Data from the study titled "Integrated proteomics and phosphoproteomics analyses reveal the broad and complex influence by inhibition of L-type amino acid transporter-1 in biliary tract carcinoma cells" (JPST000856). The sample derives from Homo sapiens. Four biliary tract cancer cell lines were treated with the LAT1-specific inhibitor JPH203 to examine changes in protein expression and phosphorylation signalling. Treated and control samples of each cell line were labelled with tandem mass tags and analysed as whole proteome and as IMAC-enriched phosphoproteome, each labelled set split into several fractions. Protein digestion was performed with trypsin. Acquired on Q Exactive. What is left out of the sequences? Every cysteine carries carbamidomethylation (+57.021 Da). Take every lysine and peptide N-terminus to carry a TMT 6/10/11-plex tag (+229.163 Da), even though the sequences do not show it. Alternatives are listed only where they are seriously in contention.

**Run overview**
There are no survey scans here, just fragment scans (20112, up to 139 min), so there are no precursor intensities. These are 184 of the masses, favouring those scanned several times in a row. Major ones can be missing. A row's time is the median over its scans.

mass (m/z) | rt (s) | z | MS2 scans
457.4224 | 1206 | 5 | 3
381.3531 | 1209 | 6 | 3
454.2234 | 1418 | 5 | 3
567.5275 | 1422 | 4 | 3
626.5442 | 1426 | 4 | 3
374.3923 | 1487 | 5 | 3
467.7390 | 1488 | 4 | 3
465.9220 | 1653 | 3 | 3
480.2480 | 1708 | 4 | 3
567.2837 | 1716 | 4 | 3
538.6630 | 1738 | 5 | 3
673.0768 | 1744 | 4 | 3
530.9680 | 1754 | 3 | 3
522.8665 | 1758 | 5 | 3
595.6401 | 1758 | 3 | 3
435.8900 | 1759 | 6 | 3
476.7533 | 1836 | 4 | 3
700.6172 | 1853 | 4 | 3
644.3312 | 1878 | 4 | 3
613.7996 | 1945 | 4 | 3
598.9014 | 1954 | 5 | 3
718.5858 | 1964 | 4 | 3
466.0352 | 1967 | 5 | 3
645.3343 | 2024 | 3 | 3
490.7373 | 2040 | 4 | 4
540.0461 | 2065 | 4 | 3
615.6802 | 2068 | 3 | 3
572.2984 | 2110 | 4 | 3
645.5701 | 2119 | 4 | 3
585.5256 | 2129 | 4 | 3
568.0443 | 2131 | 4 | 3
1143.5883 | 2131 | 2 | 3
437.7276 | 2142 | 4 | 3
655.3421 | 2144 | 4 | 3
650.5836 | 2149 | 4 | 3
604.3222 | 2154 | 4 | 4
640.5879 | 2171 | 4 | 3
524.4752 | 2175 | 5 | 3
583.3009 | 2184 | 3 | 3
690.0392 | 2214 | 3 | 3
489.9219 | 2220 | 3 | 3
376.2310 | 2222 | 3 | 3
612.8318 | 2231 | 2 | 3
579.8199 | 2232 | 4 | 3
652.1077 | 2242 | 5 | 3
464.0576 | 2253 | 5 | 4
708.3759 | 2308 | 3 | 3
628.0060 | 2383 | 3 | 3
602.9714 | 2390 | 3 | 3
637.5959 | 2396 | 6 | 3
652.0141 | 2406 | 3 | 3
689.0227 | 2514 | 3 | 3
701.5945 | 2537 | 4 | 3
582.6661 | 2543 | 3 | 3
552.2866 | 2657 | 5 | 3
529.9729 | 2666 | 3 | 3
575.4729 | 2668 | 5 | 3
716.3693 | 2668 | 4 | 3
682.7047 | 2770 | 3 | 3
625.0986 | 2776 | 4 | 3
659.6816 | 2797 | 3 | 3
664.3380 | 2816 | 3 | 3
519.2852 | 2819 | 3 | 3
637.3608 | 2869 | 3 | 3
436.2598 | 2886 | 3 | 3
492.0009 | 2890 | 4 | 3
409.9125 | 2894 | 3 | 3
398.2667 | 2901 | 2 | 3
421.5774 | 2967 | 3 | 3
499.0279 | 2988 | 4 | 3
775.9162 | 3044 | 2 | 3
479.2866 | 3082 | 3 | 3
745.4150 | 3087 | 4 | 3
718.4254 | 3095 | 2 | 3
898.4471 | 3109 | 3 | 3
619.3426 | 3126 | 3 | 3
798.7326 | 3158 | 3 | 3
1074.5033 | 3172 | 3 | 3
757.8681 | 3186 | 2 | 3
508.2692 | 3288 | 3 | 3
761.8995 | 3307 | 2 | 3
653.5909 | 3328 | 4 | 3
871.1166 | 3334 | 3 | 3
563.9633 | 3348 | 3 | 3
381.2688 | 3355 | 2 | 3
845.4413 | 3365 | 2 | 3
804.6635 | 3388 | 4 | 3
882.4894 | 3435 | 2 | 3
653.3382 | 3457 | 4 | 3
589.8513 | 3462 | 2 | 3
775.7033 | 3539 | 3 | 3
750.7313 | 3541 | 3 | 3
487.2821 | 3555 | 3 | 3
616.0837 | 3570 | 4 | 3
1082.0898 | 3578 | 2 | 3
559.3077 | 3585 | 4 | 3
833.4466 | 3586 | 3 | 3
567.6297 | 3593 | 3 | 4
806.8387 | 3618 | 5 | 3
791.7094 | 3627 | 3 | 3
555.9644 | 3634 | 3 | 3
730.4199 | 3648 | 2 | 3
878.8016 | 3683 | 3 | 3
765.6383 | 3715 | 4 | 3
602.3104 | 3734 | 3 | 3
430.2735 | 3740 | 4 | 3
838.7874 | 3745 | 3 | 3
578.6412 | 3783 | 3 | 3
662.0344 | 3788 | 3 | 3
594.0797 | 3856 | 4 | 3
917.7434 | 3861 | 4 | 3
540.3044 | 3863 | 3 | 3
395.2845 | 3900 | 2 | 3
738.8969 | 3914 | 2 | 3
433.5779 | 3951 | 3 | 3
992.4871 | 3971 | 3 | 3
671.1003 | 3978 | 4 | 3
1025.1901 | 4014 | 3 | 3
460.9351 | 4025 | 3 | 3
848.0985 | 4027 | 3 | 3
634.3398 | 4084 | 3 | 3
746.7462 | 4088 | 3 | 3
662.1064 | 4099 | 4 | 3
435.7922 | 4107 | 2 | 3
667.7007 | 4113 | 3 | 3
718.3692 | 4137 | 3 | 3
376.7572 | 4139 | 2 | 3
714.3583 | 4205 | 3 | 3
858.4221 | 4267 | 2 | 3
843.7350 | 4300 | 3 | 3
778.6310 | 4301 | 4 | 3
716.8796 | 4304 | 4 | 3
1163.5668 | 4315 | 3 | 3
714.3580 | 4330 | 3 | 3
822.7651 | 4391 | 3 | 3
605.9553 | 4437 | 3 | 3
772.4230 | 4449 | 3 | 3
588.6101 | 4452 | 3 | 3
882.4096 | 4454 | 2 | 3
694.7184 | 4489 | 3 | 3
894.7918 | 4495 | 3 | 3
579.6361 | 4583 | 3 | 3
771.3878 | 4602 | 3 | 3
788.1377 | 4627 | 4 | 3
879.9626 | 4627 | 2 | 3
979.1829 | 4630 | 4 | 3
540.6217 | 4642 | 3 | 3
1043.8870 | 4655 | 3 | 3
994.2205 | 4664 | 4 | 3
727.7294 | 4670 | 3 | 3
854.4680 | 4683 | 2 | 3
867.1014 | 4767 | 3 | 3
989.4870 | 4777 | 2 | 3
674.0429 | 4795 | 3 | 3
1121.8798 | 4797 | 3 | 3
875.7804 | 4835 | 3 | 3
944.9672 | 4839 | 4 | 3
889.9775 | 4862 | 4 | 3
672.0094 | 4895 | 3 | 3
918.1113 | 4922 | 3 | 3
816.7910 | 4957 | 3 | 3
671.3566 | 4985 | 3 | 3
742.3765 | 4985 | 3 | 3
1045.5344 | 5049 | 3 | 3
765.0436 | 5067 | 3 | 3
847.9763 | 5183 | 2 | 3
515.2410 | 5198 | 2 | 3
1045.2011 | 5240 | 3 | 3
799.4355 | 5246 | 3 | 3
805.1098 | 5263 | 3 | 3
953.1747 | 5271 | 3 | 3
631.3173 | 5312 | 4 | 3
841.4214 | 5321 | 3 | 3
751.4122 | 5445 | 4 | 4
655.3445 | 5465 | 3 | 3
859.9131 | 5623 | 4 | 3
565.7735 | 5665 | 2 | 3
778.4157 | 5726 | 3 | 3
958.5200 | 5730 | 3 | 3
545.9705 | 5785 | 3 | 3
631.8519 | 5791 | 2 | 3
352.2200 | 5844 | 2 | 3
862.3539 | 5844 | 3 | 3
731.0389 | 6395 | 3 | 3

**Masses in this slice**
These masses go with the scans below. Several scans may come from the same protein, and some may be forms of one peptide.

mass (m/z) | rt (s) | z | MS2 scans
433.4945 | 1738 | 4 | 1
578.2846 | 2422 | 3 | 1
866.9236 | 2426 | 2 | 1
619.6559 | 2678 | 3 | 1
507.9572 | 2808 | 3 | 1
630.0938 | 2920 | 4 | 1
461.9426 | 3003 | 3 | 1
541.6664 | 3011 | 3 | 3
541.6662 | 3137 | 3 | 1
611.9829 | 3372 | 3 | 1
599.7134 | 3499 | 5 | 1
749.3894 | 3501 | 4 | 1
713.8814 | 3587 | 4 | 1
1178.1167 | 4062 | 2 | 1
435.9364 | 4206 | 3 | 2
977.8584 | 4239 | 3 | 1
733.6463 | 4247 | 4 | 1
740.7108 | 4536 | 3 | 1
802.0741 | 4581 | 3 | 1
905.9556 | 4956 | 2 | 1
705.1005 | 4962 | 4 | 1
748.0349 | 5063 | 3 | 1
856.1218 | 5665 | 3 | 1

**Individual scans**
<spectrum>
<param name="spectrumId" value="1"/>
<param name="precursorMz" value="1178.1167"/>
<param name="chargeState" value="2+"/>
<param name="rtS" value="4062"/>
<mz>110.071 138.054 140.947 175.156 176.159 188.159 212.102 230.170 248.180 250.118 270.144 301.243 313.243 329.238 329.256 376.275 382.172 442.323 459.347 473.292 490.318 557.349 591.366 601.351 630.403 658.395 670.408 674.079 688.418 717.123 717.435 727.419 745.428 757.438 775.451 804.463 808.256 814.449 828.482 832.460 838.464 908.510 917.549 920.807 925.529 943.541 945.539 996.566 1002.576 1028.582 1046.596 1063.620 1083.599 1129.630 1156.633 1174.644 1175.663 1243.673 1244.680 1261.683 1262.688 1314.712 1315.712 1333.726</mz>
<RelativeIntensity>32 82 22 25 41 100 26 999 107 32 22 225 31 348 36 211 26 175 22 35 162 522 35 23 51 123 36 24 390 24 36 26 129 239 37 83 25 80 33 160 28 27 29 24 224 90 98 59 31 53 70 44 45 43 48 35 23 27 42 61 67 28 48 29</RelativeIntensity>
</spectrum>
Peak labels: y_1 = 376.275 | y_2 = 490.318 | y_3 = 591.366 | y_4 = 688.418 | b_1 = 329.238 | b_2 = 442.323 | b_3 = 557.349 | b_4 = 658.395 | b_5 = 745.428 | b_6 = 832.460 | b_7 = 945.539 | b_8 = 1046.596 | b_9 = 1174.644 | b_10 = 1261.683 | y_2-NH3 = 473.292 | y_4-H2O = 670.408 | y_5-H3PO4 = 757.438 | y_6-H3PO4 = 828.482 | y_7-H3PO4 = 925.529 | y_8-H3PO4 = 996.566 | y_9-H3PO4 = 1083.599 | b_5-H2O = 727.419 | b_6-H2O = 814.449 | b_8-H2O = 1028.582 | b_9-H2O = 1156.633 | b_10-H2O = 1243.673 | b_11-H2O = 1314.712 | a_1 = 301.243 | a_4 = 630.403 | a_5 = 717.435 | a_6 = 804.463 | a_7 = 917.549 | cleaved tag = 230.170 | b_10 isotope = 1262.688
Interpretation: VLDTSSLTQSAPAS[Phospho]PTNK
Chance of being right: 0.98

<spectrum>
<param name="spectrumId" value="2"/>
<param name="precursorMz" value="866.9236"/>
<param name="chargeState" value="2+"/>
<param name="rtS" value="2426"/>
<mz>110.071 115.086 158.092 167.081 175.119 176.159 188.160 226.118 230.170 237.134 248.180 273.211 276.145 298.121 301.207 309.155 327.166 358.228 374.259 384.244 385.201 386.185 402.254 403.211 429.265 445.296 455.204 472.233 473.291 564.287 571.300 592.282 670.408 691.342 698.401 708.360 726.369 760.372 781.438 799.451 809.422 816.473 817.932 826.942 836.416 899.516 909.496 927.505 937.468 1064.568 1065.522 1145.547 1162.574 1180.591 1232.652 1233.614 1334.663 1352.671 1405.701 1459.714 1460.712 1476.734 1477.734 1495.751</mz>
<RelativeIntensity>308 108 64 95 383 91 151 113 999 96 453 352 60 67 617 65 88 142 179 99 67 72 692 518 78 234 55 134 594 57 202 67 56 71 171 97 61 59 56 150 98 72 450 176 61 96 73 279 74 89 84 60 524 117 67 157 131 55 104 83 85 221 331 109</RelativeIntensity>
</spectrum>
Peak labels: y_1 = 175.119 | y_3 = 403.211 | b_1 = 301.207 | b_2 = 402.254 | b_3 = 473.291 | b_5 = 698.401 | b_6 = 799.451 | b_7 = 927.505 | b_8 = 1064.568 | y_1-NH3 = 158.092 | y_3-H2O = 385.201 | y_3-NH3 = 386.185 | y_4-H3PO4 = 472.233 | y_5-H3PO4 = 571.300 | y_6-H3PO4 = 708.360 | y_7-H3PO4 = 836.416 | y_8-H3PO4 = 937.468 | y_9-H3PO4 = 1065.522 | y_10-H3PO4 = 1162.574 | y_11-H3PO4 = 1233.614 | y_12-H3PO4 = 1334.663 | b_2-H2O = 384.244 | b_6-H2O = 781.438 | b_7-H2O = 909.496 | b_10-H3PO4 = 1232.652 | a_1 = 273.211 | a_2 = 374.259 | a_3 = 445.296 | a_5 = 670.408 | a_7 = 899.516 | p-H3PO4 2+ = 817.932 | int. PQ = 226.118 | int. HV = 237.134 | int. PQT-H2O = 309.155 | int. PQT = 327.166 | int. PQTQH = 592.282 | H immonium = 110.071 | cleaved tag = 230.170
Interpretation: ATAPQTQHVS[Phospho]PMR
Chance of being right: 0.99

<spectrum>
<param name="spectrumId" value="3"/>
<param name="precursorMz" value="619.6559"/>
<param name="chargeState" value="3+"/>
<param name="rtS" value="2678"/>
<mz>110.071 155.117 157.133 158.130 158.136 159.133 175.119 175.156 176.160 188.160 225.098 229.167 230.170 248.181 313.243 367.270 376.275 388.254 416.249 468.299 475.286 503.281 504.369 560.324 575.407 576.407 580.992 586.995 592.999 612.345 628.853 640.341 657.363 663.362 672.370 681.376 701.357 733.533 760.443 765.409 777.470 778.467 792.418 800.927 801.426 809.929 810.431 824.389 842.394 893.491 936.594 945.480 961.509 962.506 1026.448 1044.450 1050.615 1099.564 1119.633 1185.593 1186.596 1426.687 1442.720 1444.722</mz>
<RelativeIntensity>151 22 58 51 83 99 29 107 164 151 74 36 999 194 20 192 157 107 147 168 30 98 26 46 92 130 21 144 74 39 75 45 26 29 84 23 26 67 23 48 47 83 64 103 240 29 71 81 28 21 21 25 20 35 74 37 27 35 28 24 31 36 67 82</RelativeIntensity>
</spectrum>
Peak labels: y_1 = 376.275 | y_2 = 733.533 | y_2 2+ = 367.270 | y_4 2+ = 468.299 | y_5 = 1050.615 | b_1 = 416.249 | b_2 = 503.281 | b_3 = 640.341 | y_6-H3PO4 = 1119.633 | y_6-H3PO4 2+ = 560.324 | y_7-H3PO4 2+ = 628.853 | y_8-H3PO4 2+ = 672.370 | b_5-H3PO4 = 824.389 | b_7-H3PO4 = 1026.448 | a_1 = 388.254 | a_2 = 475.286 | a_3 = 612.345 | p-H3PO4 3+ = 586.995 | H immonium = 110.071 | cleaved tag = 230.170
Interpretation: WSHS[Phospho]DSDKK
Chance of being right: 0.95

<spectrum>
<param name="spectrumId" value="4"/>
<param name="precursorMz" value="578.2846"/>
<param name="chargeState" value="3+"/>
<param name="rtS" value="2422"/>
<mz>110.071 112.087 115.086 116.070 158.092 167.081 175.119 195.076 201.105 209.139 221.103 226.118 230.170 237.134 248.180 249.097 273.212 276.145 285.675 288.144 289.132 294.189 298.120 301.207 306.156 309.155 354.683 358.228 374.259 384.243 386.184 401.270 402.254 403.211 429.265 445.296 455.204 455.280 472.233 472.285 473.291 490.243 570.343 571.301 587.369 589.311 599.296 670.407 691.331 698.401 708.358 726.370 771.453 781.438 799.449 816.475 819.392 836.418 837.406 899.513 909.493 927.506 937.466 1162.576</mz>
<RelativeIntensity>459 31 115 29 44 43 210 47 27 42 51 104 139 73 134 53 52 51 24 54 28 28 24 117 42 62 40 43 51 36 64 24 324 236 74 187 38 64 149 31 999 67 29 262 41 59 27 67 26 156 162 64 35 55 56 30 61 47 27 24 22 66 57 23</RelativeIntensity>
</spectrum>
The same neutral mass as scan 2, in a different charge state and at about the same time. The peaks in common include that scan's b_1, b_2, b_3, b_5, b_6, b_7, y_1 and y_3.
Peak labels: y_1 = 175.119 | y_2 = 306.156 | y_3 = 403.211 | b_1 = 301.207 | b_2 = 402.254 | b_3 = 473.291 | b_4 = 570.343 | b_5 = 698.401 | b_6 = 799.449 | b_7 = 927.506 | y_1-NH3 = 158.092 | y_2-NH3 = 289.132 | y_3-NH3 = 386.184 | y_4-H3PO4 = 472.233 | y_5-H3PO4 = 571.301 | y_6-H3PO4 = 708.358 | y_6-H3PO4 2+ = 354.683 | y_7-H3PO4 = 836.418 | y_8-H3PO4 = 937.466 | y_10-H3PO4 = 1162.576 | b_2-H2O = 384.243 | b_3-H2O = 455.280 | b_6-H2O = 781.438 | b_7-H2O = 909.493 | a_1 = 273.212 | a_2 = 374.259 | a_3 = 445.296 | a_5 = 670.407 | a_6 = 771.453 | a_7 = 899.513 | int. HV-CO = 209.139 | int. PQ = 226.118 | int. HV = 237.134 | H immonium = 110.071 | R-NH3 immonium = 112.087 | cleaved tag = 230.170
Interpretation: ATAPQTQHVS[Phospho]PMR
Chance of being right: 0.99

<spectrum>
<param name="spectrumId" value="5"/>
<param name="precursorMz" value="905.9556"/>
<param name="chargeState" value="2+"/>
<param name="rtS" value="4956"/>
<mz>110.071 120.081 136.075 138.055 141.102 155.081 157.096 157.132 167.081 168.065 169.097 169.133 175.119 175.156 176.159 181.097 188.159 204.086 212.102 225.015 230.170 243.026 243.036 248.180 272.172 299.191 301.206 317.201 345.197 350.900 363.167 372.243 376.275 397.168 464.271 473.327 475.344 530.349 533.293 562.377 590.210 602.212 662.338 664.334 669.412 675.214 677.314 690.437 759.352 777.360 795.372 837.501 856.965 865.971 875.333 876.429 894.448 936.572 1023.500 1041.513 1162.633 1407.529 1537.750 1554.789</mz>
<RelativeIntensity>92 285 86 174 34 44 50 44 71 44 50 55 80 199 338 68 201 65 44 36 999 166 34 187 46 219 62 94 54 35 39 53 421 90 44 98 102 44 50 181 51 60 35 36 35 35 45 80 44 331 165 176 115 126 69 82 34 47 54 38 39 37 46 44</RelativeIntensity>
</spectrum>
Peak labels: y_1 = 376.275 | y_2 = 475.344 | y_3 = 562.377 | y_4 = 690.437 | y_5 = 837.501 | y_6 = 936.572 | b_1 = 317.201 | b_2 = 464.271 | b_5 = 875.333 | y_8-H2O = 1162.633 | b_3-H3PO4 = 533.293 | b_4-H3PO4 = 662.338 | b_5-H3PO4 = 777.360 | b_6-H3PO4 = 876.429 | b_7-H3PO4 = 1023.500 | p-H3PO4 2+ = 856.965 | int. FQS = 363.167 | F immonium = 120.081 | cleaved tag = 230.170
Interpretation: SFS[Phospho]EDVFQSVK
Chance of being right: 0.95
Other candidates: S[Phospho]FSEDVFQSVK 0.05

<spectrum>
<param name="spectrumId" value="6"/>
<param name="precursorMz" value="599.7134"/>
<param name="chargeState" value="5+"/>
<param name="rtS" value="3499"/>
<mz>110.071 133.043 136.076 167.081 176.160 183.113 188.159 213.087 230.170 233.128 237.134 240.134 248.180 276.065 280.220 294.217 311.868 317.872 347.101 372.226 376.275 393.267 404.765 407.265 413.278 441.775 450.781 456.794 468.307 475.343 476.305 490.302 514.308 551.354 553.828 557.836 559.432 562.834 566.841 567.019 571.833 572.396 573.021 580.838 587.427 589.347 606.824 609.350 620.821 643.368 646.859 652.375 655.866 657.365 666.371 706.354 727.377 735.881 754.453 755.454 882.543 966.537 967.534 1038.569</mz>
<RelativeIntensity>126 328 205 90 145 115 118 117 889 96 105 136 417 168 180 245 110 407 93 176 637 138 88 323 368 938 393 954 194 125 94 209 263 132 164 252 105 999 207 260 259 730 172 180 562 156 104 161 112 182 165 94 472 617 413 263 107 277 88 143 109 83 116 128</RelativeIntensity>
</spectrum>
Peak labels: y_1 = 376.275 | y_2 = 475.343 | y_3 = 572.396 | y_5 2+ = 413.278 | y_6 2+ = 456.794 | y_7 2+ = 514.308 | y_8 2+ = 562.834 | y_10 2+ = 655.866 | y_11 2+ = 735.881 | b_1 = 587.427 | b_1 2+ = 294.217 | b_3 2+ = 407.265 | b_6 2+ = 620.821 | b_8 2+ = 706.354 | y_5-NH3 2+ = 404.765 | y_8-H2O 2+ = 553.828 | y_9-H2O 2+ = 589.347 | y_10-H2O 2+ = 646.859 | b_4-H3PO4 = 882.543 | b_4-H3PO4 2+ = 441.775 | b_5-H3PO4 2+ = 490.302 | b_6-H3PO4 2+ = 571.833 | b_8-H3PO4 2+ = 657.365 | a_1 = 559.432 | int. PD = 213.087 | int. CD = 276.065 | int. CDA = 347.101 | C(cam) immonium = 133.043 | Y immonium = 136.076 | cleaved tag = 230.170
Interpretation: KPES[Phospho]PYGNLCDAPDSPRPVK
Chance of being right: 0.99

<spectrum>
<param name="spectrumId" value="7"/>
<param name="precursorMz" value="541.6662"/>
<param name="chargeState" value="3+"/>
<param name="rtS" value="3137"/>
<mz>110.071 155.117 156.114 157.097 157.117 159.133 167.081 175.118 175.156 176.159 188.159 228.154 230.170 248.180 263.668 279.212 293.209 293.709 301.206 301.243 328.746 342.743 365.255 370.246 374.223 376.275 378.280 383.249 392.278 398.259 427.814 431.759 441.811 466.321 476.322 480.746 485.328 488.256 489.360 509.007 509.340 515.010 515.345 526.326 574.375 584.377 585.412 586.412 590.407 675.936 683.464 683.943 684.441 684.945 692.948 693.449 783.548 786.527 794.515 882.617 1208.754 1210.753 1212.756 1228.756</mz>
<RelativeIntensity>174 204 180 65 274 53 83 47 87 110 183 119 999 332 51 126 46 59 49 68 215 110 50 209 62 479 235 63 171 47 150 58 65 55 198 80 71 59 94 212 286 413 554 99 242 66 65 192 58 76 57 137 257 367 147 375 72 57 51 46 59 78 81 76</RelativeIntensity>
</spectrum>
Peak labels: y_1 = 376.275 | y_3 = 574.375 | y_4 2+ = 466.321 | b_5-H3PO4 2+ = 476.322 | a_1 = 301.243 | p-H3PO4 3+ = 509.007 | cleaved tag = 230.170 | p-H3PO4 3+ isotope = 509.340
Interpretation: VPVS[Phospho]KTPK
Chance of being right: 0.45

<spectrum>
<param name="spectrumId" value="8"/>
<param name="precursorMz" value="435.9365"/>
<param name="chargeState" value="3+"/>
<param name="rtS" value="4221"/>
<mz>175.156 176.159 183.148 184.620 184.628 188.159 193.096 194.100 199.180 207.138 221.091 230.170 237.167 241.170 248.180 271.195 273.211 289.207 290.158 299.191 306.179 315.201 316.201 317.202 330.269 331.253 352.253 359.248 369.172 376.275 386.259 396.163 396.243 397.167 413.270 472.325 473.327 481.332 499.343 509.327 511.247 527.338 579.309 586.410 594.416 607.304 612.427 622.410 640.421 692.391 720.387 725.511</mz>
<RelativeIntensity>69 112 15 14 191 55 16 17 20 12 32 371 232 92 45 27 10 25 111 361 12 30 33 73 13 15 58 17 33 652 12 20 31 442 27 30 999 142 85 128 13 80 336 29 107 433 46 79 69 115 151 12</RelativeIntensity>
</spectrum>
Peak labels: y_1 = 376.275 | y_2 = 473.327 | y_2 2+ = 237.167 | y_3 = 586.410 | b_1 = 397.167 | b_3 = 607.304 | b_4 = 720.387 | y_1-NH3 = 359.248 | b_2-H3PO4 = 396.243 | b_3-H3PO4 = 509.327 | b_4-H3PO4 = 622.410 | a_1 = 369.172 | a_3 = 579.309 | a_4 = 692.391 | cleaved tag = 230.170
Interpretation: S[Phospho]PILLPK
Chance of being right: 0.99

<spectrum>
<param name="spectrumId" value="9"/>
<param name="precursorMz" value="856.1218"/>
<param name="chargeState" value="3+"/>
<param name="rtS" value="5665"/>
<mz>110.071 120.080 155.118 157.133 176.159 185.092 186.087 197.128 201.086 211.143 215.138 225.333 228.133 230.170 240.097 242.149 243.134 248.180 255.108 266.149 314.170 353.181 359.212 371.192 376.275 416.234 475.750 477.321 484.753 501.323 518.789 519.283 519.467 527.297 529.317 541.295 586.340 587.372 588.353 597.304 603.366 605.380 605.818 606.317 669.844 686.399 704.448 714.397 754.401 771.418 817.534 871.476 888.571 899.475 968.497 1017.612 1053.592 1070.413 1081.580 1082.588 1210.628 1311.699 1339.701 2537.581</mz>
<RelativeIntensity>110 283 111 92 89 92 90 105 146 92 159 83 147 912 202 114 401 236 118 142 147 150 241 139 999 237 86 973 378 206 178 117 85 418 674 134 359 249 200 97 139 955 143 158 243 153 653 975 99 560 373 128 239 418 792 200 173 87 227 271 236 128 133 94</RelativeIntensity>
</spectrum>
Peak labels: y_1 = 376.275 | y_2 = 477.321 | y_3 = 605.380 | y_4 = 704.448 | y_5 = 817.534 | y_6 = 888.571 | y_7 = 1017.612 | b_1 = 359.212 | b_2 = 416.234 | b_3 = 529.317 | b_4 = 586.340 | b_5 = 714.397 | b_6 = 771.418 | b_7 = 899.475 | y_3-H2O = 587.372 | y_3-NH3 = 588.353 | b_8-H3PO4 = 968.497 | b_9-H3PO4 = 1081.580 | b_10-H3PO4 = 1210.628 | a_3 = 501.323 | a_5 = 686.399 | a_7 = 871.476 | int. GQ = 186.087 | int. EA = 201.086 | int. LE-CO = 215.138 | int. VQ = 228.133 | int. QL = 242.149 | int. LE = 243.134 | int. LEA = 314.170 | int. LEQ-H2O = 353.181 | int. LEQ = 371.192 | cleaved tag = 230.170 | b_9-H3PO4 isotope = 1082.588
Interpretation: EGLGQGQS[Phospho]LEQLEALVQTK
Chance of being right: 0.99

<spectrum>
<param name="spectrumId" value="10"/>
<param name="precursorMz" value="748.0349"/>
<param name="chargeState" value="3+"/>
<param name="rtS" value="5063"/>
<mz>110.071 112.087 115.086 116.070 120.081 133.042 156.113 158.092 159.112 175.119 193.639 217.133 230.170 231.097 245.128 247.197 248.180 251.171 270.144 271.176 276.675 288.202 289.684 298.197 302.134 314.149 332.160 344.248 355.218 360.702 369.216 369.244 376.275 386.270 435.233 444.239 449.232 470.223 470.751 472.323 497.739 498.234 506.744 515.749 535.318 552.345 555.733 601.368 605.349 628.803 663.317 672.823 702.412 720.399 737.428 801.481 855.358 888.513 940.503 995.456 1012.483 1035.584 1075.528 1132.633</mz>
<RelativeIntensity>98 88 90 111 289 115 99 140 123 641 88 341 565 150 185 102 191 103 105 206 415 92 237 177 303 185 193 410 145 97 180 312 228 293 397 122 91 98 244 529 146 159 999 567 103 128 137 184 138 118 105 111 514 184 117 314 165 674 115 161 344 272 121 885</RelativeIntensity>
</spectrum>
Peak labels: y_1 = 175.119 | y_2 = 288.202 | y_4 = 472.323 | y_5 = 601.368 | y_6 = 702.412 | y_7 = 801.481 | y_8 = 888.513 | y_9 = 1035.584 | y_10 = 1132.633 | b_1 = 386.270 | b_1 2+ = 193.639 | b_7 2+ = 555.733 | y_1-NH3 = 158.092 | y_2-NH3 = 271.176 | b_3-H3PO4 = 552.345 | b_3-H3PO4 2+ = 276.675 | b_5-H3PO4 = 737.428 | b_5-H3PO4 2+ = 369.216 | b_6-H3PO4 2+ = 449.232 | b_7-H3PO4 = 1012.483 | b_7-H3PO4 2+ = 506.744 | b_9-H3PO4 2+ = 628.803 | int. PF-CO = 217.133 | int. TE = 231.097 | int. PF = 245.128 | int. TEA = 302.134 | int. PFS-H2O = 314.149 | int. PFS = 332.160 | R-NH3 immonium = 112.087 | F immonium = 120.081 | C(cam) immonium = 133.042 | cleaved tag = 230.170
Interpretation: RPS[Phospho]ANCDPFSVTEALIR
Chance of being right: 0.99

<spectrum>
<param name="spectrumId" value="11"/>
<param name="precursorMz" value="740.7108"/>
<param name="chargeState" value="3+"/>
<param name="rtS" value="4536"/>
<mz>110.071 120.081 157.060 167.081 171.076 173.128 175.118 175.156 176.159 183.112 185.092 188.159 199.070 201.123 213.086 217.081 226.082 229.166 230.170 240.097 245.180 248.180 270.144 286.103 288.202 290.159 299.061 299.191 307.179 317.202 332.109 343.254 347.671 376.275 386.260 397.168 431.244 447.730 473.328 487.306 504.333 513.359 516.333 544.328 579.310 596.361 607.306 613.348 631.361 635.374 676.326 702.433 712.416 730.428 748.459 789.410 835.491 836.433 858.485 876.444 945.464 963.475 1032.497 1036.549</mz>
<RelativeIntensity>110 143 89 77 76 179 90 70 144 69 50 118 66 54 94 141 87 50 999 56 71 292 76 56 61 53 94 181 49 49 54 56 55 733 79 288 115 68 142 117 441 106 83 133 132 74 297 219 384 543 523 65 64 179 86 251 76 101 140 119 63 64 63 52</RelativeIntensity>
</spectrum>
Peak labels: y_1 = 376.275 | y_2 = 504.333 | y_3 = 635.374 | y_4 = 748.459 | y_5 = 835.491 | b_1 = 397.168 | b_3 = 607.306 | y_2-NH3 = 487.306 | b_4-H3PO4 = 596.361 | b_4-H2O = 676.326 | b_5-H2O = 789.410 | b_6-H2O = 876.444 | b_7-H2O = 963.475 | a_3 = 579.310 | cleaved tag = 230.170
Interpretation: S[Phospho]PISISSSETSSIMQK
Chance of being right: 0.99

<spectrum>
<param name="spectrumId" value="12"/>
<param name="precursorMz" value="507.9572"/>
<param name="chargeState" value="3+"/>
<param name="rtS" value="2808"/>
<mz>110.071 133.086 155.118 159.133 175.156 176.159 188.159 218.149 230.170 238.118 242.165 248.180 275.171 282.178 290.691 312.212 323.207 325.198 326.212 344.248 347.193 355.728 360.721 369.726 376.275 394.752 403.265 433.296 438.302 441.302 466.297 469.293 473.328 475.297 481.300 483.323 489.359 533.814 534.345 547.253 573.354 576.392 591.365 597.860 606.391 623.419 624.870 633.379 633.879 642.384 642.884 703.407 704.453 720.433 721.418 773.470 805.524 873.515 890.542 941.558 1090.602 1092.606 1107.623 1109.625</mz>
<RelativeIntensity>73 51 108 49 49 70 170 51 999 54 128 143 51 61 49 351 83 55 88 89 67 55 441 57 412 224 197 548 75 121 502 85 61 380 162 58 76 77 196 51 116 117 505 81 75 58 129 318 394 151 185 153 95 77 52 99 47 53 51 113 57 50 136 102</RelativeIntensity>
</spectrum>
Peak labels: y_1 = 376.275 | y_2 = 433.296 | y_3 = 534.345 | y_4 = 591.365 | y_5 = 704.453 | b_2 = 483.323 | b_2 2+ = 242.165 | b_3 2+ = 290.691 | b_4 2+ = 326.212 | y_4-H2O = 573.354 | y_6-H3PO4 = 773.470 | y_8-H3PO4 = 941.558 | b_2-NH3 = 466.297 | b_3-NH3 2+ = 282.178 | b_5-H3PO4 = 720.433 | b_5-H3PO4 2+ = 360.721 | b_7-H3PO4 = 890.542 | p-H3PO4 3+ = 475.297 | int. RPA = 325.198 | cleaved tag = 230.170
Interpretation: PRPAS[Phospho]LGTGK
Chance of being right: 0.99

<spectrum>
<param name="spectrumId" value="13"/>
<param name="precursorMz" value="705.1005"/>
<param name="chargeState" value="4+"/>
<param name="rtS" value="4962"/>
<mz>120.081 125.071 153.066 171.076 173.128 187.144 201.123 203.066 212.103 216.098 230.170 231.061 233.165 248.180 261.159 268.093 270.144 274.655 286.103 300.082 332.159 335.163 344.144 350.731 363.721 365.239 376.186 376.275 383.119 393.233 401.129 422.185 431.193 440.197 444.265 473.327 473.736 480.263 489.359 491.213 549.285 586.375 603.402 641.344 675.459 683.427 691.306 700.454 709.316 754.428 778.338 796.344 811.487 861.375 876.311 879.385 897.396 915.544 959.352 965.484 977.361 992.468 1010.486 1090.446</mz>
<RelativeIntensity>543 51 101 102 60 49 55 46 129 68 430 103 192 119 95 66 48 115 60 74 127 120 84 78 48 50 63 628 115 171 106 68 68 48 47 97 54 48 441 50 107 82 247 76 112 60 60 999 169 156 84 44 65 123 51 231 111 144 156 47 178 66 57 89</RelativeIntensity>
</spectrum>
Peak labels: nothing assigned
Interpretation: no reliable match

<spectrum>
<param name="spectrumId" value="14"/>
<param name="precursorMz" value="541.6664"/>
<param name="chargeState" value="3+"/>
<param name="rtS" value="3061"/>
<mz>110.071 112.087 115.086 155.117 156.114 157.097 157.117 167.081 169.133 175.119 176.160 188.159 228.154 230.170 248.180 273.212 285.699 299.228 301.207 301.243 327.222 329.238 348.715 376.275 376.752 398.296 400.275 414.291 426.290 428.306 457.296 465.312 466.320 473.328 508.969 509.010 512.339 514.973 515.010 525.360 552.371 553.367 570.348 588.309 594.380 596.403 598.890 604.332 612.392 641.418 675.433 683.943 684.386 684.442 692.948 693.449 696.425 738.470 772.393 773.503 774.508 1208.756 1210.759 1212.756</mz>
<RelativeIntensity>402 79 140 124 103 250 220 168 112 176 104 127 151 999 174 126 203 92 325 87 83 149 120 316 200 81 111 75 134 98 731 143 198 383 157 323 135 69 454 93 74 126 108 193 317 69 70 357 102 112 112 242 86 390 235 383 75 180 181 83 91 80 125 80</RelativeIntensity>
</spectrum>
Peak labels: y_1 = 376.275 | y_2 = 473.328 | y_4 2+ = 466.320 | b_1 = 329.238 | b_2 = 426.290 | b_3 = 525.360 | y_7-H3PO4 2+ = 598.890 | b_4-H3PO4 = 594.380 | a_1 = 301.243 | a_2 = 398.296 | p-H3PO4 3+ = 509.010 | cleaved tag = 230.170
Interpretation: VPVS[Phospho]KTPK
Chance of being right: 0.50
Other candidates: VPVSKT[Phospho]PK 0.45

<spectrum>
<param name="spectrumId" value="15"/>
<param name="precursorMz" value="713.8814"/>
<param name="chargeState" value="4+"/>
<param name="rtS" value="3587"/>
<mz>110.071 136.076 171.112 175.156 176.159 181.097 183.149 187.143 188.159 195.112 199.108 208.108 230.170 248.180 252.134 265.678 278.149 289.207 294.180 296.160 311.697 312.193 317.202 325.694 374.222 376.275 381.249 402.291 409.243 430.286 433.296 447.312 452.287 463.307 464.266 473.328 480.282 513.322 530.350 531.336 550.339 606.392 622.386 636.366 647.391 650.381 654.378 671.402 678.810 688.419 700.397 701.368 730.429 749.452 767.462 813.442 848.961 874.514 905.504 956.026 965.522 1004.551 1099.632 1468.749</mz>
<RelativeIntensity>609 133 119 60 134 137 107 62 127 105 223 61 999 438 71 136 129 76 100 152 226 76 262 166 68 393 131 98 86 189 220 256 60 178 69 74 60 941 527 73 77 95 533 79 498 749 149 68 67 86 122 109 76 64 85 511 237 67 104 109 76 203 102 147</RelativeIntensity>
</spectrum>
Peak labels: y_1 = 376.275 | y_2 = 463.307 | y_3 = 550.339 | y_4 = 647.391 | y_7 = 874.514 | y_9 = 1099.632 | y_12 2+ = 700.397 | y_14 2+ = 813.442 | y_15 2+ = 848.961 | y_16 2+ = 905.504 | y_17 2+ = 956.026 | y_18 2+ = 1004.551 | b_1 = 317.202 | b_2 = 430.286 | b_3-H3PO4 = 513.322 | b_4-H3PO4 = 650.381 | b_4-H3PO4 2+ = 325.694 | b_5-H3PO4 2+ = 374.222 | a_1 = 289.207 | a_2 = 402.291 | int. GL = 171.112 | int. PT-H2O = 181.097 | int. PP = 195.112 | int. PT = 199.108 | int. PPT-H2O = 278.149 | int. PTI-H2O = 294.180 | int. PPT = 296.160 | int. PTI = 312.193 | int. PPTI = 409.243 | int. PPTIA = 480.282 | H immonium = 110.071 | cleaved tag = 230.170
Interpretation: SLT[Phospho]HPPTIAPEGSRPQGGLPSSK
Chance of being right: 0.99

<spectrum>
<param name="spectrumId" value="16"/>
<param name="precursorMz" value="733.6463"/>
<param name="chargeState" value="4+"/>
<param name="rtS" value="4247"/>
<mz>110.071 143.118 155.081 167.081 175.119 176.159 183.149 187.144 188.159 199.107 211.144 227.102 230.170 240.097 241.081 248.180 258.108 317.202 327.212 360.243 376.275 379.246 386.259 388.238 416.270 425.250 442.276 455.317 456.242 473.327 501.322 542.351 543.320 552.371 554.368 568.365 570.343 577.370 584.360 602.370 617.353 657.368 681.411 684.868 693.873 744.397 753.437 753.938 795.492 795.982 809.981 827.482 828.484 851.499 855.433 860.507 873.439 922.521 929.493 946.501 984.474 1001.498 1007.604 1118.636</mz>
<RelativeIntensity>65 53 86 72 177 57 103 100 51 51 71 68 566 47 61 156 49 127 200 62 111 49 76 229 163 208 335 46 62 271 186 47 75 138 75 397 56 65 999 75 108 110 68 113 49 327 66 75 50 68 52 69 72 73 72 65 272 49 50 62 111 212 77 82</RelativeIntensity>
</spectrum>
Peak labels: y_1 = 175.119 | y_4 = 442.276 | y_5 = 543.320 | y_6 = 657.368 | y_7 = 744.397 | y_8 = 873.439 | y_9 = 1001.498 | b_1 = 317.202 | b_2 = 388.238 | b_3 = 501.322 | b_7 2+ = 617.353 | y_3-H2O = 327.212 | y_4-NH3 = 425.250 | y_8-H2O = 855.433 | y_9-NH3 = 984.474 | b_4-H3PO4 = 584.360 | b_5-H3PO4 = 681.411 | b_7-H3PO4 2+ = 568.365 | b_11-H3PO4 2+ = 753.437 | b_12-H3PO4 2+ = 809.981 | b_13-H3PO4 2+ = 860.507 | a_2 = 360.243 | a_3 = 473.327 | int. PG = 155.081 | int. TP = 199.107 | int. PE = 227.102 | int. QE-H2O = 240.097 | int. QE = 258.108 | int. PK = 455.317 | int. PPK = 552.371 | cleaved tag = 230.170 | b_11-H3PO4 2+ isotope = 753.938
Interpretation: SALT[Phospho]PPKPESGLTLQESNTPGLR
Chance of being right: 0.75
Other candidates: SALTPPKPES[Phospho]GLTLQESNTPGLR 0.25

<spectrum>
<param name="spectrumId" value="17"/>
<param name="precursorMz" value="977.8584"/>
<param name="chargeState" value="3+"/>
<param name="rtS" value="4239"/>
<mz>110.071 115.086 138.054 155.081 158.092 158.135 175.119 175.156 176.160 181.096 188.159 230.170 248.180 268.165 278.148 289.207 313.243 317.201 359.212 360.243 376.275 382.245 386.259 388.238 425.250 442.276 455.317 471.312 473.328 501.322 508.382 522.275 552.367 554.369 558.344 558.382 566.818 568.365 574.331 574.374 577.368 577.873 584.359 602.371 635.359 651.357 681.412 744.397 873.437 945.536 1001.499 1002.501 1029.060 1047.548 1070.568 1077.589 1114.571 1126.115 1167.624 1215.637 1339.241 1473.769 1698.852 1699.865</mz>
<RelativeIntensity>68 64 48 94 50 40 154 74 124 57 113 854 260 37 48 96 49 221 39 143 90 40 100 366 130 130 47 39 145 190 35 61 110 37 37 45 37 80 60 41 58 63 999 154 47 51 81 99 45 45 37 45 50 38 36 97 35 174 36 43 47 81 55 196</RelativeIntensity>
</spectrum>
Peak labels: y_1 = 175.119 | y_4 = 442.276 | y_7 = 744.397 | y_8 = 873.437 | y_9 = 1001.499 | y_10 = 1114.571 | y_11 = 1215.637 | b_1 = 317.201 | b_2 = 388.238 | b_3 = 501.322 | b_4 = 602.371 | b_7 2+ = 577.368 | y_1-NH3 = 158.092 | y_4-NH3 = 425.250 | b_4-H2O = 584.359 | b_5-H2O = 681.412 | b_7-H2O 2+ = 568.365 | a_1 = 289.207 | a_2 = 360.243 | a_3 = 473.328 | a_4 = 574.374 | int. PG = 155.081 | int. PGL = 268.165 | int. PK = 455.317 | int. PPK = 552.367 | cleaved tag = 230.170 | b_7 2+ isotope = 577.873 | y_9 isotope = 1002.501
Interpretation: SALTPPKPES[Phospho]GLTLQESNTPGLR
Chance of being right: 0.75
Other candidates: SALT[Phospho]PPKPESGLTLQESNTPGLR 0.15; SALTPPKPESGLT[Phospho]LQESNTPGLR 0.05

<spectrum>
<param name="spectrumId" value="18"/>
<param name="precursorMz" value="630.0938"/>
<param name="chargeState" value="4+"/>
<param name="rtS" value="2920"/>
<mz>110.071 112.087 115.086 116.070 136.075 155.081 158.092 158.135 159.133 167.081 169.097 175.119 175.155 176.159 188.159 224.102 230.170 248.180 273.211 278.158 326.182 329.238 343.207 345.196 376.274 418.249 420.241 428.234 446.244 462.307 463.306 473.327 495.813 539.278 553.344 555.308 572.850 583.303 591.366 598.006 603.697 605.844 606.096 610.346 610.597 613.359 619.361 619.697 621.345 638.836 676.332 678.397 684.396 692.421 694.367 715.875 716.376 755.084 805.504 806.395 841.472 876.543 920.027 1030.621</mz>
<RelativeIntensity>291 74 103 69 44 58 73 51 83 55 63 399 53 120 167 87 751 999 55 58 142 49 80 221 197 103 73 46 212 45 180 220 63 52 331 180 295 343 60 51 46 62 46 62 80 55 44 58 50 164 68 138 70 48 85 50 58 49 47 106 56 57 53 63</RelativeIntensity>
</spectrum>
Peak labels: y_1 = 376.274 | y_2 = 463.306 | y_3 = 591.366 | y_4 = 678.397 | b_4 = 676.332 | R-NH3 immonium = 112.087 | cleaved tag = 230.170
Interpretation: TETDRKS[Phospho]PSVSLSQSK
Chance of being right: 0.50
Other candidates: TETDRKSPSVS[Phospho]LSQSK 0.15; TETDRKSPS[Phospho]VSLSQSK 0.15

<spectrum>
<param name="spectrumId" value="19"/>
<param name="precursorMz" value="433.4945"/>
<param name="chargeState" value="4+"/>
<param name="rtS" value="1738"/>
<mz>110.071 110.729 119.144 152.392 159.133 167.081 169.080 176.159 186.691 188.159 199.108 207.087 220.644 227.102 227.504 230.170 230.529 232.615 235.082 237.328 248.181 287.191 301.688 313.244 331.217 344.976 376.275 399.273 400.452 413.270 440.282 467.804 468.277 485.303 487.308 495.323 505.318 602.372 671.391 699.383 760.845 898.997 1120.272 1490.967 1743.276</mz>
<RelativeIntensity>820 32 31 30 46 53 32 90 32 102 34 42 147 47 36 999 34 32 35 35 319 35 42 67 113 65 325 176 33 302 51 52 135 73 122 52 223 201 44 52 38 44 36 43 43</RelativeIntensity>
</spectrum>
Peak labels: y_1 = 376.275 | y_2 = 505.318 | y_3 = 602.372 | y_3 2+ = 301.688 | b_1 = 331.217 | b_2 = 468.277 | b_3 2+ = 413.270 | y_2-H2O = 487.308 | y_4-H3PO4 = 671.391 | a_2 = 440.282 | int. PE-CO = 199.108 | int. PE = 227.102 | int. HK = 495.323 | H immonium = 110.071 | cleaved tag = 230.170
Interpretation: THKHS[Phospho]PEK
Chance of being right: 0.99

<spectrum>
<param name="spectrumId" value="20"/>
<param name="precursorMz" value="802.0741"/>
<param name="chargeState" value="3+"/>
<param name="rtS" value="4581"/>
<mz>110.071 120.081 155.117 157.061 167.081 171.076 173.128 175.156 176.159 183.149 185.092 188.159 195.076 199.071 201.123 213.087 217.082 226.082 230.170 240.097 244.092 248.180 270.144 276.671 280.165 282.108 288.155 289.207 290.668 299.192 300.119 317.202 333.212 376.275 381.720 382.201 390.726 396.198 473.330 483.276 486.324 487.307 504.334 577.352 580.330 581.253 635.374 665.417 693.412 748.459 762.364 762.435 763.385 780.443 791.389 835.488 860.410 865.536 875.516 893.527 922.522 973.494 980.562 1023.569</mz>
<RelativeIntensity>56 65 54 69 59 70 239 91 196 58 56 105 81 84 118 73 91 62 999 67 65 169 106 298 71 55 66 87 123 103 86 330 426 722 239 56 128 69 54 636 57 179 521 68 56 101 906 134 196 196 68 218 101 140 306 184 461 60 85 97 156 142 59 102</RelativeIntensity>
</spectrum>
Against scan 11, the neutral mass is about 184.09 Da heavier. Recurring here: scan 11's y_1, y_2, y_3, y_4 and y_5. Shifted by that mass: that scan's b_1 to 581.253 (b_3 here), b_3 to 791.389 (b_5 here).
Peak labels: y_1 = 376.275 | y_2 = 504.334 | y_3 = 635.374 | y_4 = 748.459 | y_5 = 835.488 | y_6 = 922.522 | y_7 = 1023.569 | b_1 = 317.202 | b_3 = 581.253 | b_5 = 791.389 | y_2-H2O = 486.324 | y_2-NH3 = 487.307 | b_3-H3PO4 = 483.276 | b_4-H3PO4 = 580.330 | b_5-H3PO4 = 693.412 | b_6-H3PO4 = 780.443 | b_6-H2O = 860.410 | b_7-H3PO4 = 893.527 | b_7-H2O = 973.494 | b_8-H3PO4 = 980.562 | a_1 = 289.207 | int. IS-CO = 173.128 | int. SE-H2O = 199.071 | int. IS = 201.123 | int. SE = 217.082 | int. SIS-H2O = 270.144 | int. SIS = 288.155 | cleaved tag = 230.170
Interpretation: SPS[Phospho]PISISSSETSSIMQK
Chance of being right: 0.95

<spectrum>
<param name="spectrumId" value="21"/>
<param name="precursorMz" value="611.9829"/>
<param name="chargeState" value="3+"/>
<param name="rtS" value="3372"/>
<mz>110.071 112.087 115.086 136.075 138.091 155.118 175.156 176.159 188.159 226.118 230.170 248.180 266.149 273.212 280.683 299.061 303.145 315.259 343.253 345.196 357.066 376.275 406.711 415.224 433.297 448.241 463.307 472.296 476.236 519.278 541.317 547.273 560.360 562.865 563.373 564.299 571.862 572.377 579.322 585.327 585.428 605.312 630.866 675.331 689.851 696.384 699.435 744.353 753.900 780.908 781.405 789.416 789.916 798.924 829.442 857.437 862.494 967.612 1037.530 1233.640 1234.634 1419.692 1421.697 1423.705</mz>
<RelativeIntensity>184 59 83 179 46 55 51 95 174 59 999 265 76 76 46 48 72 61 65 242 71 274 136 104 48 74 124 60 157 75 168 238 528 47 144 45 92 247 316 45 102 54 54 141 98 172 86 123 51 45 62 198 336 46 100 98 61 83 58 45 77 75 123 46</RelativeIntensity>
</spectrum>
Peak labels: y_1 = 376.275 | y_2 = 463.307 | y_3 = 560.360 | y_3 2+ = 280.683 | b_1 = 345.196 | b_2 = 476.236 | b_3 = 547.273 | b_4 = 675.331 | y_4-NH3 = 699.435 | y_5-NH3 = 862.494 | y_9-H3PO4 2+ = 630.866 | y_10-H3PO4 2+ = 696.384 | b_5-H3PO4 = 744.353 | b_6-H3PO4 = 857.437 | a_2 = 448.241 | a_3 = 519.278 | p-H3PO4 3+ = 579.322 | R-NH3 immonium = 112.087 | Y immonium = 136.075 | cleaved tag = 230.170
Interpretation: DMAQS[Phospho]IYRPSK
Chance of being right: 0.99

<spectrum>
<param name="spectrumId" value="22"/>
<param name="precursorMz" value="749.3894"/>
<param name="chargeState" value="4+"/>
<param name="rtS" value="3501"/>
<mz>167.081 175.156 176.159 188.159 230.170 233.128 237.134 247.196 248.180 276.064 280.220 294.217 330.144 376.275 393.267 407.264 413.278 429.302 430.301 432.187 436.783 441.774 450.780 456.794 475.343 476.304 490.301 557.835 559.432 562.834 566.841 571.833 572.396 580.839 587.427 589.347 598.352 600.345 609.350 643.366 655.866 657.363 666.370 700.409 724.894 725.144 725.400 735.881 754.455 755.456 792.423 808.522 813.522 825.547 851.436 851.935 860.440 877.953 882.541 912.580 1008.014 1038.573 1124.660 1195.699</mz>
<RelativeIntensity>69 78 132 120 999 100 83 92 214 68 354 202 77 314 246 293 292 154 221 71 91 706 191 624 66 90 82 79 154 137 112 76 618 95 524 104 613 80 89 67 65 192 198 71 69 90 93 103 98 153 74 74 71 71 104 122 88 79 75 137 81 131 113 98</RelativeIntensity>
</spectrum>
The same neutral mass as scan 6, in a different charge state and at about the same time. Recurring here: scan 6's y_1, y_2, y_3, y_5 2+, y_6 2+, y_8 2+, y_10 2+ and y_11 2+.
Peak labels: y_1 = 376.275 | y_2 = 475.343 | y_3 = 572.396 | y_5 = 825.547 | y_5 2+ = 413.278 | y_6 = 912.580 | y_6 2+ = 456.794 | y_8 = 1124.660 | y_8 2+ = 562.834 | y_9 = 1195.699 | y_9 2+ = 598.352 | y_10 2+ = 655.866 | y_11 2+ = 735.881 | y_12 2+ = 792.423 | y_14 2+ = 877.953 | y_16 2+ = 1008.014 | b_1 = 587.427 | b_1 2+ = 294.217 | b_3 = 813.522 | b_3 2+ = 407.264 | y_5-NH3 = 808.522 | y_9-H2O 2+ = 589.347 | b_4-H3PO4 = 882.541 | b_4-H3PO4 2+ = 441.774 | b_5-H3PO4 2+ = 490.301 | b_6-H3PO4 2+ = 571.833 | b_7-H3PO4 2+ = 600.345 | b_8-H3PO4 2+ = 657.363 | b_11-H3PO4 2+ = 851.436 | a_1 = 559.432 | p-H3PO4 4+ = 724.894 | int. CD = 276.064 | int. PYGN = 432.187 | cleaved tag = 230.170 | p-H3PO4 4+ isotope = 725.144 | p-H3PO4 4+ 2nd isotope = 725.400 | b_11-H3PO4 2+ isotope = 851.935
Interpretation: KPES[Phospho]PYGNLCDAPDSPRPVK
Chance of being right: 0.99

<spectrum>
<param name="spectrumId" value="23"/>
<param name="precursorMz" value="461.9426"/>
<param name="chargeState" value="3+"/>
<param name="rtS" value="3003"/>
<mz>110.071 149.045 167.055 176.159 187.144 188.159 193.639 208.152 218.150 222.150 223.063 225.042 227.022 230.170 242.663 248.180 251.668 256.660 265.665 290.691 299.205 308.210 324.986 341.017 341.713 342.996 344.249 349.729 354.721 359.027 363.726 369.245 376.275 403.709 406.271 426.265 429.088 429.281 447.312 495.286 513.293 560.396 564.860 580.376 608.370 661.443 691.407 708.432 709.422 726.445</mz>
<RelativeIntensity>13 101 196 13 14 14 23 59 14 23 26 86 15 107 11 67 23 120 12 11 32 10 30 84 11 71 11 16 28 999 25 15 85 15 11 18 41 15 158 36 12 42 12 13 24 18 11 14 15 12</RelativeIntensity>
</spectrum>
Peak labels: y_1 = 376.275 | y_2 = 447.312 | y_3 = 560.396 | y_4 = 661.443 | b_1 2+ = 193.639 | b_2 2+ = 222.150 | b_2-NH3 = 426.265 | b_3-H3PO4 2+ = 256.660 | b_5-H3PO4 = 726.445 | b_5-H3PO4 2+ = 363.726 | b_5-H2O 2+ = 403.709 | p-H3PO4 3+ = 429.281 | cleaved tag = 230.170
Interpretation: RGS[Phospho]LTIAK
Chance of being right: 0.95
Other candidates: RGSLT[Phospho]IAK 0.05

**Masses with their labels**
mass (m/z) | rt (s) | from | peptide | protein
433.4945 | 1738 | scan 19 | THKHS[Phospho]PEK | CIR1
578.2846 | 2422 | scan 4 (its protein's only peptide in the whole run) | ATAPQTQHVS[Phospho]PMR | EEF1D (rests on one peptide)
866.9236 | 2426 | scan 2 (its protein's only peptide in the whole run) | ATAPQTQHVS[Phospho]PMR | EEF1D (rests on one peptide)
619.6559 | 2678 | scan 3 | WSHS[Phospho]DSDKK | CIR1
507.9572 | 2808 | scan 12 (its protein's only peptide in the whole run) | PRPAS[Phospho]LGTGK | SARG (rests on one peptide)
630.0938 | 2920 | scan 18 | TETDRKS[Phospho]PSVSLSQSK (uncertain) | CEP350, if the peptide is right
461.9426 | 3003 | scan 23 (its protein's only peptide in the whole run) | RGS[Phospho]LTIAK (site uncertain) | ZC3H7B (rests on one peptide)
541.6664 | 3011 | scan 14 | VPVS[Phospho]KTPK (site uncertain) | SETX
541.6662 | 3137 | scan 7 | VPVS[Phospho]KTPK (only a guess) | SETX, if the peptide is right
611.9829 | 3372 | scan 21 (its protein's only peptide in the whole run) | DMAQS[Phospho]IYRPSK | SNW1 (rests on one peptide)
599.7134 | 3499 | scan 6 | KPES[Phospho]PYGNLCDAPDSPRPVK | AKAP11
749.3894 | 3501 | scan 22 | KPES[Phospho]PYGNLCDAPDSPRPVK | AKAP11
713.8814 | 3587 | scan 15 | SLT[Phospho]HPPTIAPEGSRPQGGLPSSK | SETX
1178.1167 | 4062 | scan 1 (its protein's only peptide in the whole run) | VLDTSSLTQSAPAS[Phospho]PTNK | RPTOR (rests on one peptide)
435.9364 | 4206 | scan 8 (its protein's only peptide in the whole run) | S[Phospho]PILLPK | BICD2 (rests on one peptide)
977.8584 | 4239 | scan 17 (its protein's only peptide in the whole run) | SALTPPKPES[Phospho]GLTLQESNTPGLR (site uncertain) | SARG (rests on one peptide)
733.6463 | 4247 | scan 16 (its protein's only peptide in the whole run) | SALT[Phospho]PPKPESGLTLQESNTPGLR (site uncertain) | SARG (rests on one peptide)
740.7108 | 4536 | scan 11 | S[Phospho]PISISSSETSSIMQK | CEP350
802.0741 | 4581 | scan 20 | SPS[Phospho]PISISSSETSSIMQK | CEP350
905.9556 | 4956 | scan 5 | SFS[Phospho]EDVFQSVK (site uncertain) | AKAP11
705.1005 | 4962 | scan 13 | not assigned | -
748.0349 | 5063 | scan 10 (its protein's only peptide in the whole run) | RPS[Phospho]ANCDPFSVTEALIR | GLUL (rests on one peptide)
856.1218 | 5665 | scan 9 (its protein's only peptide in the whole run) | EGLGQGQS[Phospho]LEQLEALVQTK | HOMER3 (rests on one peptide)

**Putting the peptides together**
- Scans 3 and 19: 2 peptides of Corepressor interacting with RBPJ 1 (CIR1, Q86X95). These scans cover residues 350-358 and 361-368 of its 450 residues.
- Scans 5, 6 and 22: 2 peptides of A-kinase anchor protein 11 (AKAP11, Q9UKA4). These scans cover residues 18-28 and 419-438 of its 1901 residues.
- Scans 11 and 20: 2 peptides of Centrosome-associated protein 350 (CEP350, Q5VT06). These scans cover residues 1828-1845 of its 3117 residues. Scan 18 may belong here too.
- Scans 12, 16 and 17: 2 peptides of Specifically androgen-regulated gene protein (SARG, Q9BW04). These scans cover residues 453-475 and 528-537 of its 601 residues.
- Scans 14 and 15: 2 peptides of Probable helicase senataxin (SETX, Q7Z333). These scans cover residues 1236-1243 and 2472-2494 of its 2677 residues. Scan 7 may belong here too.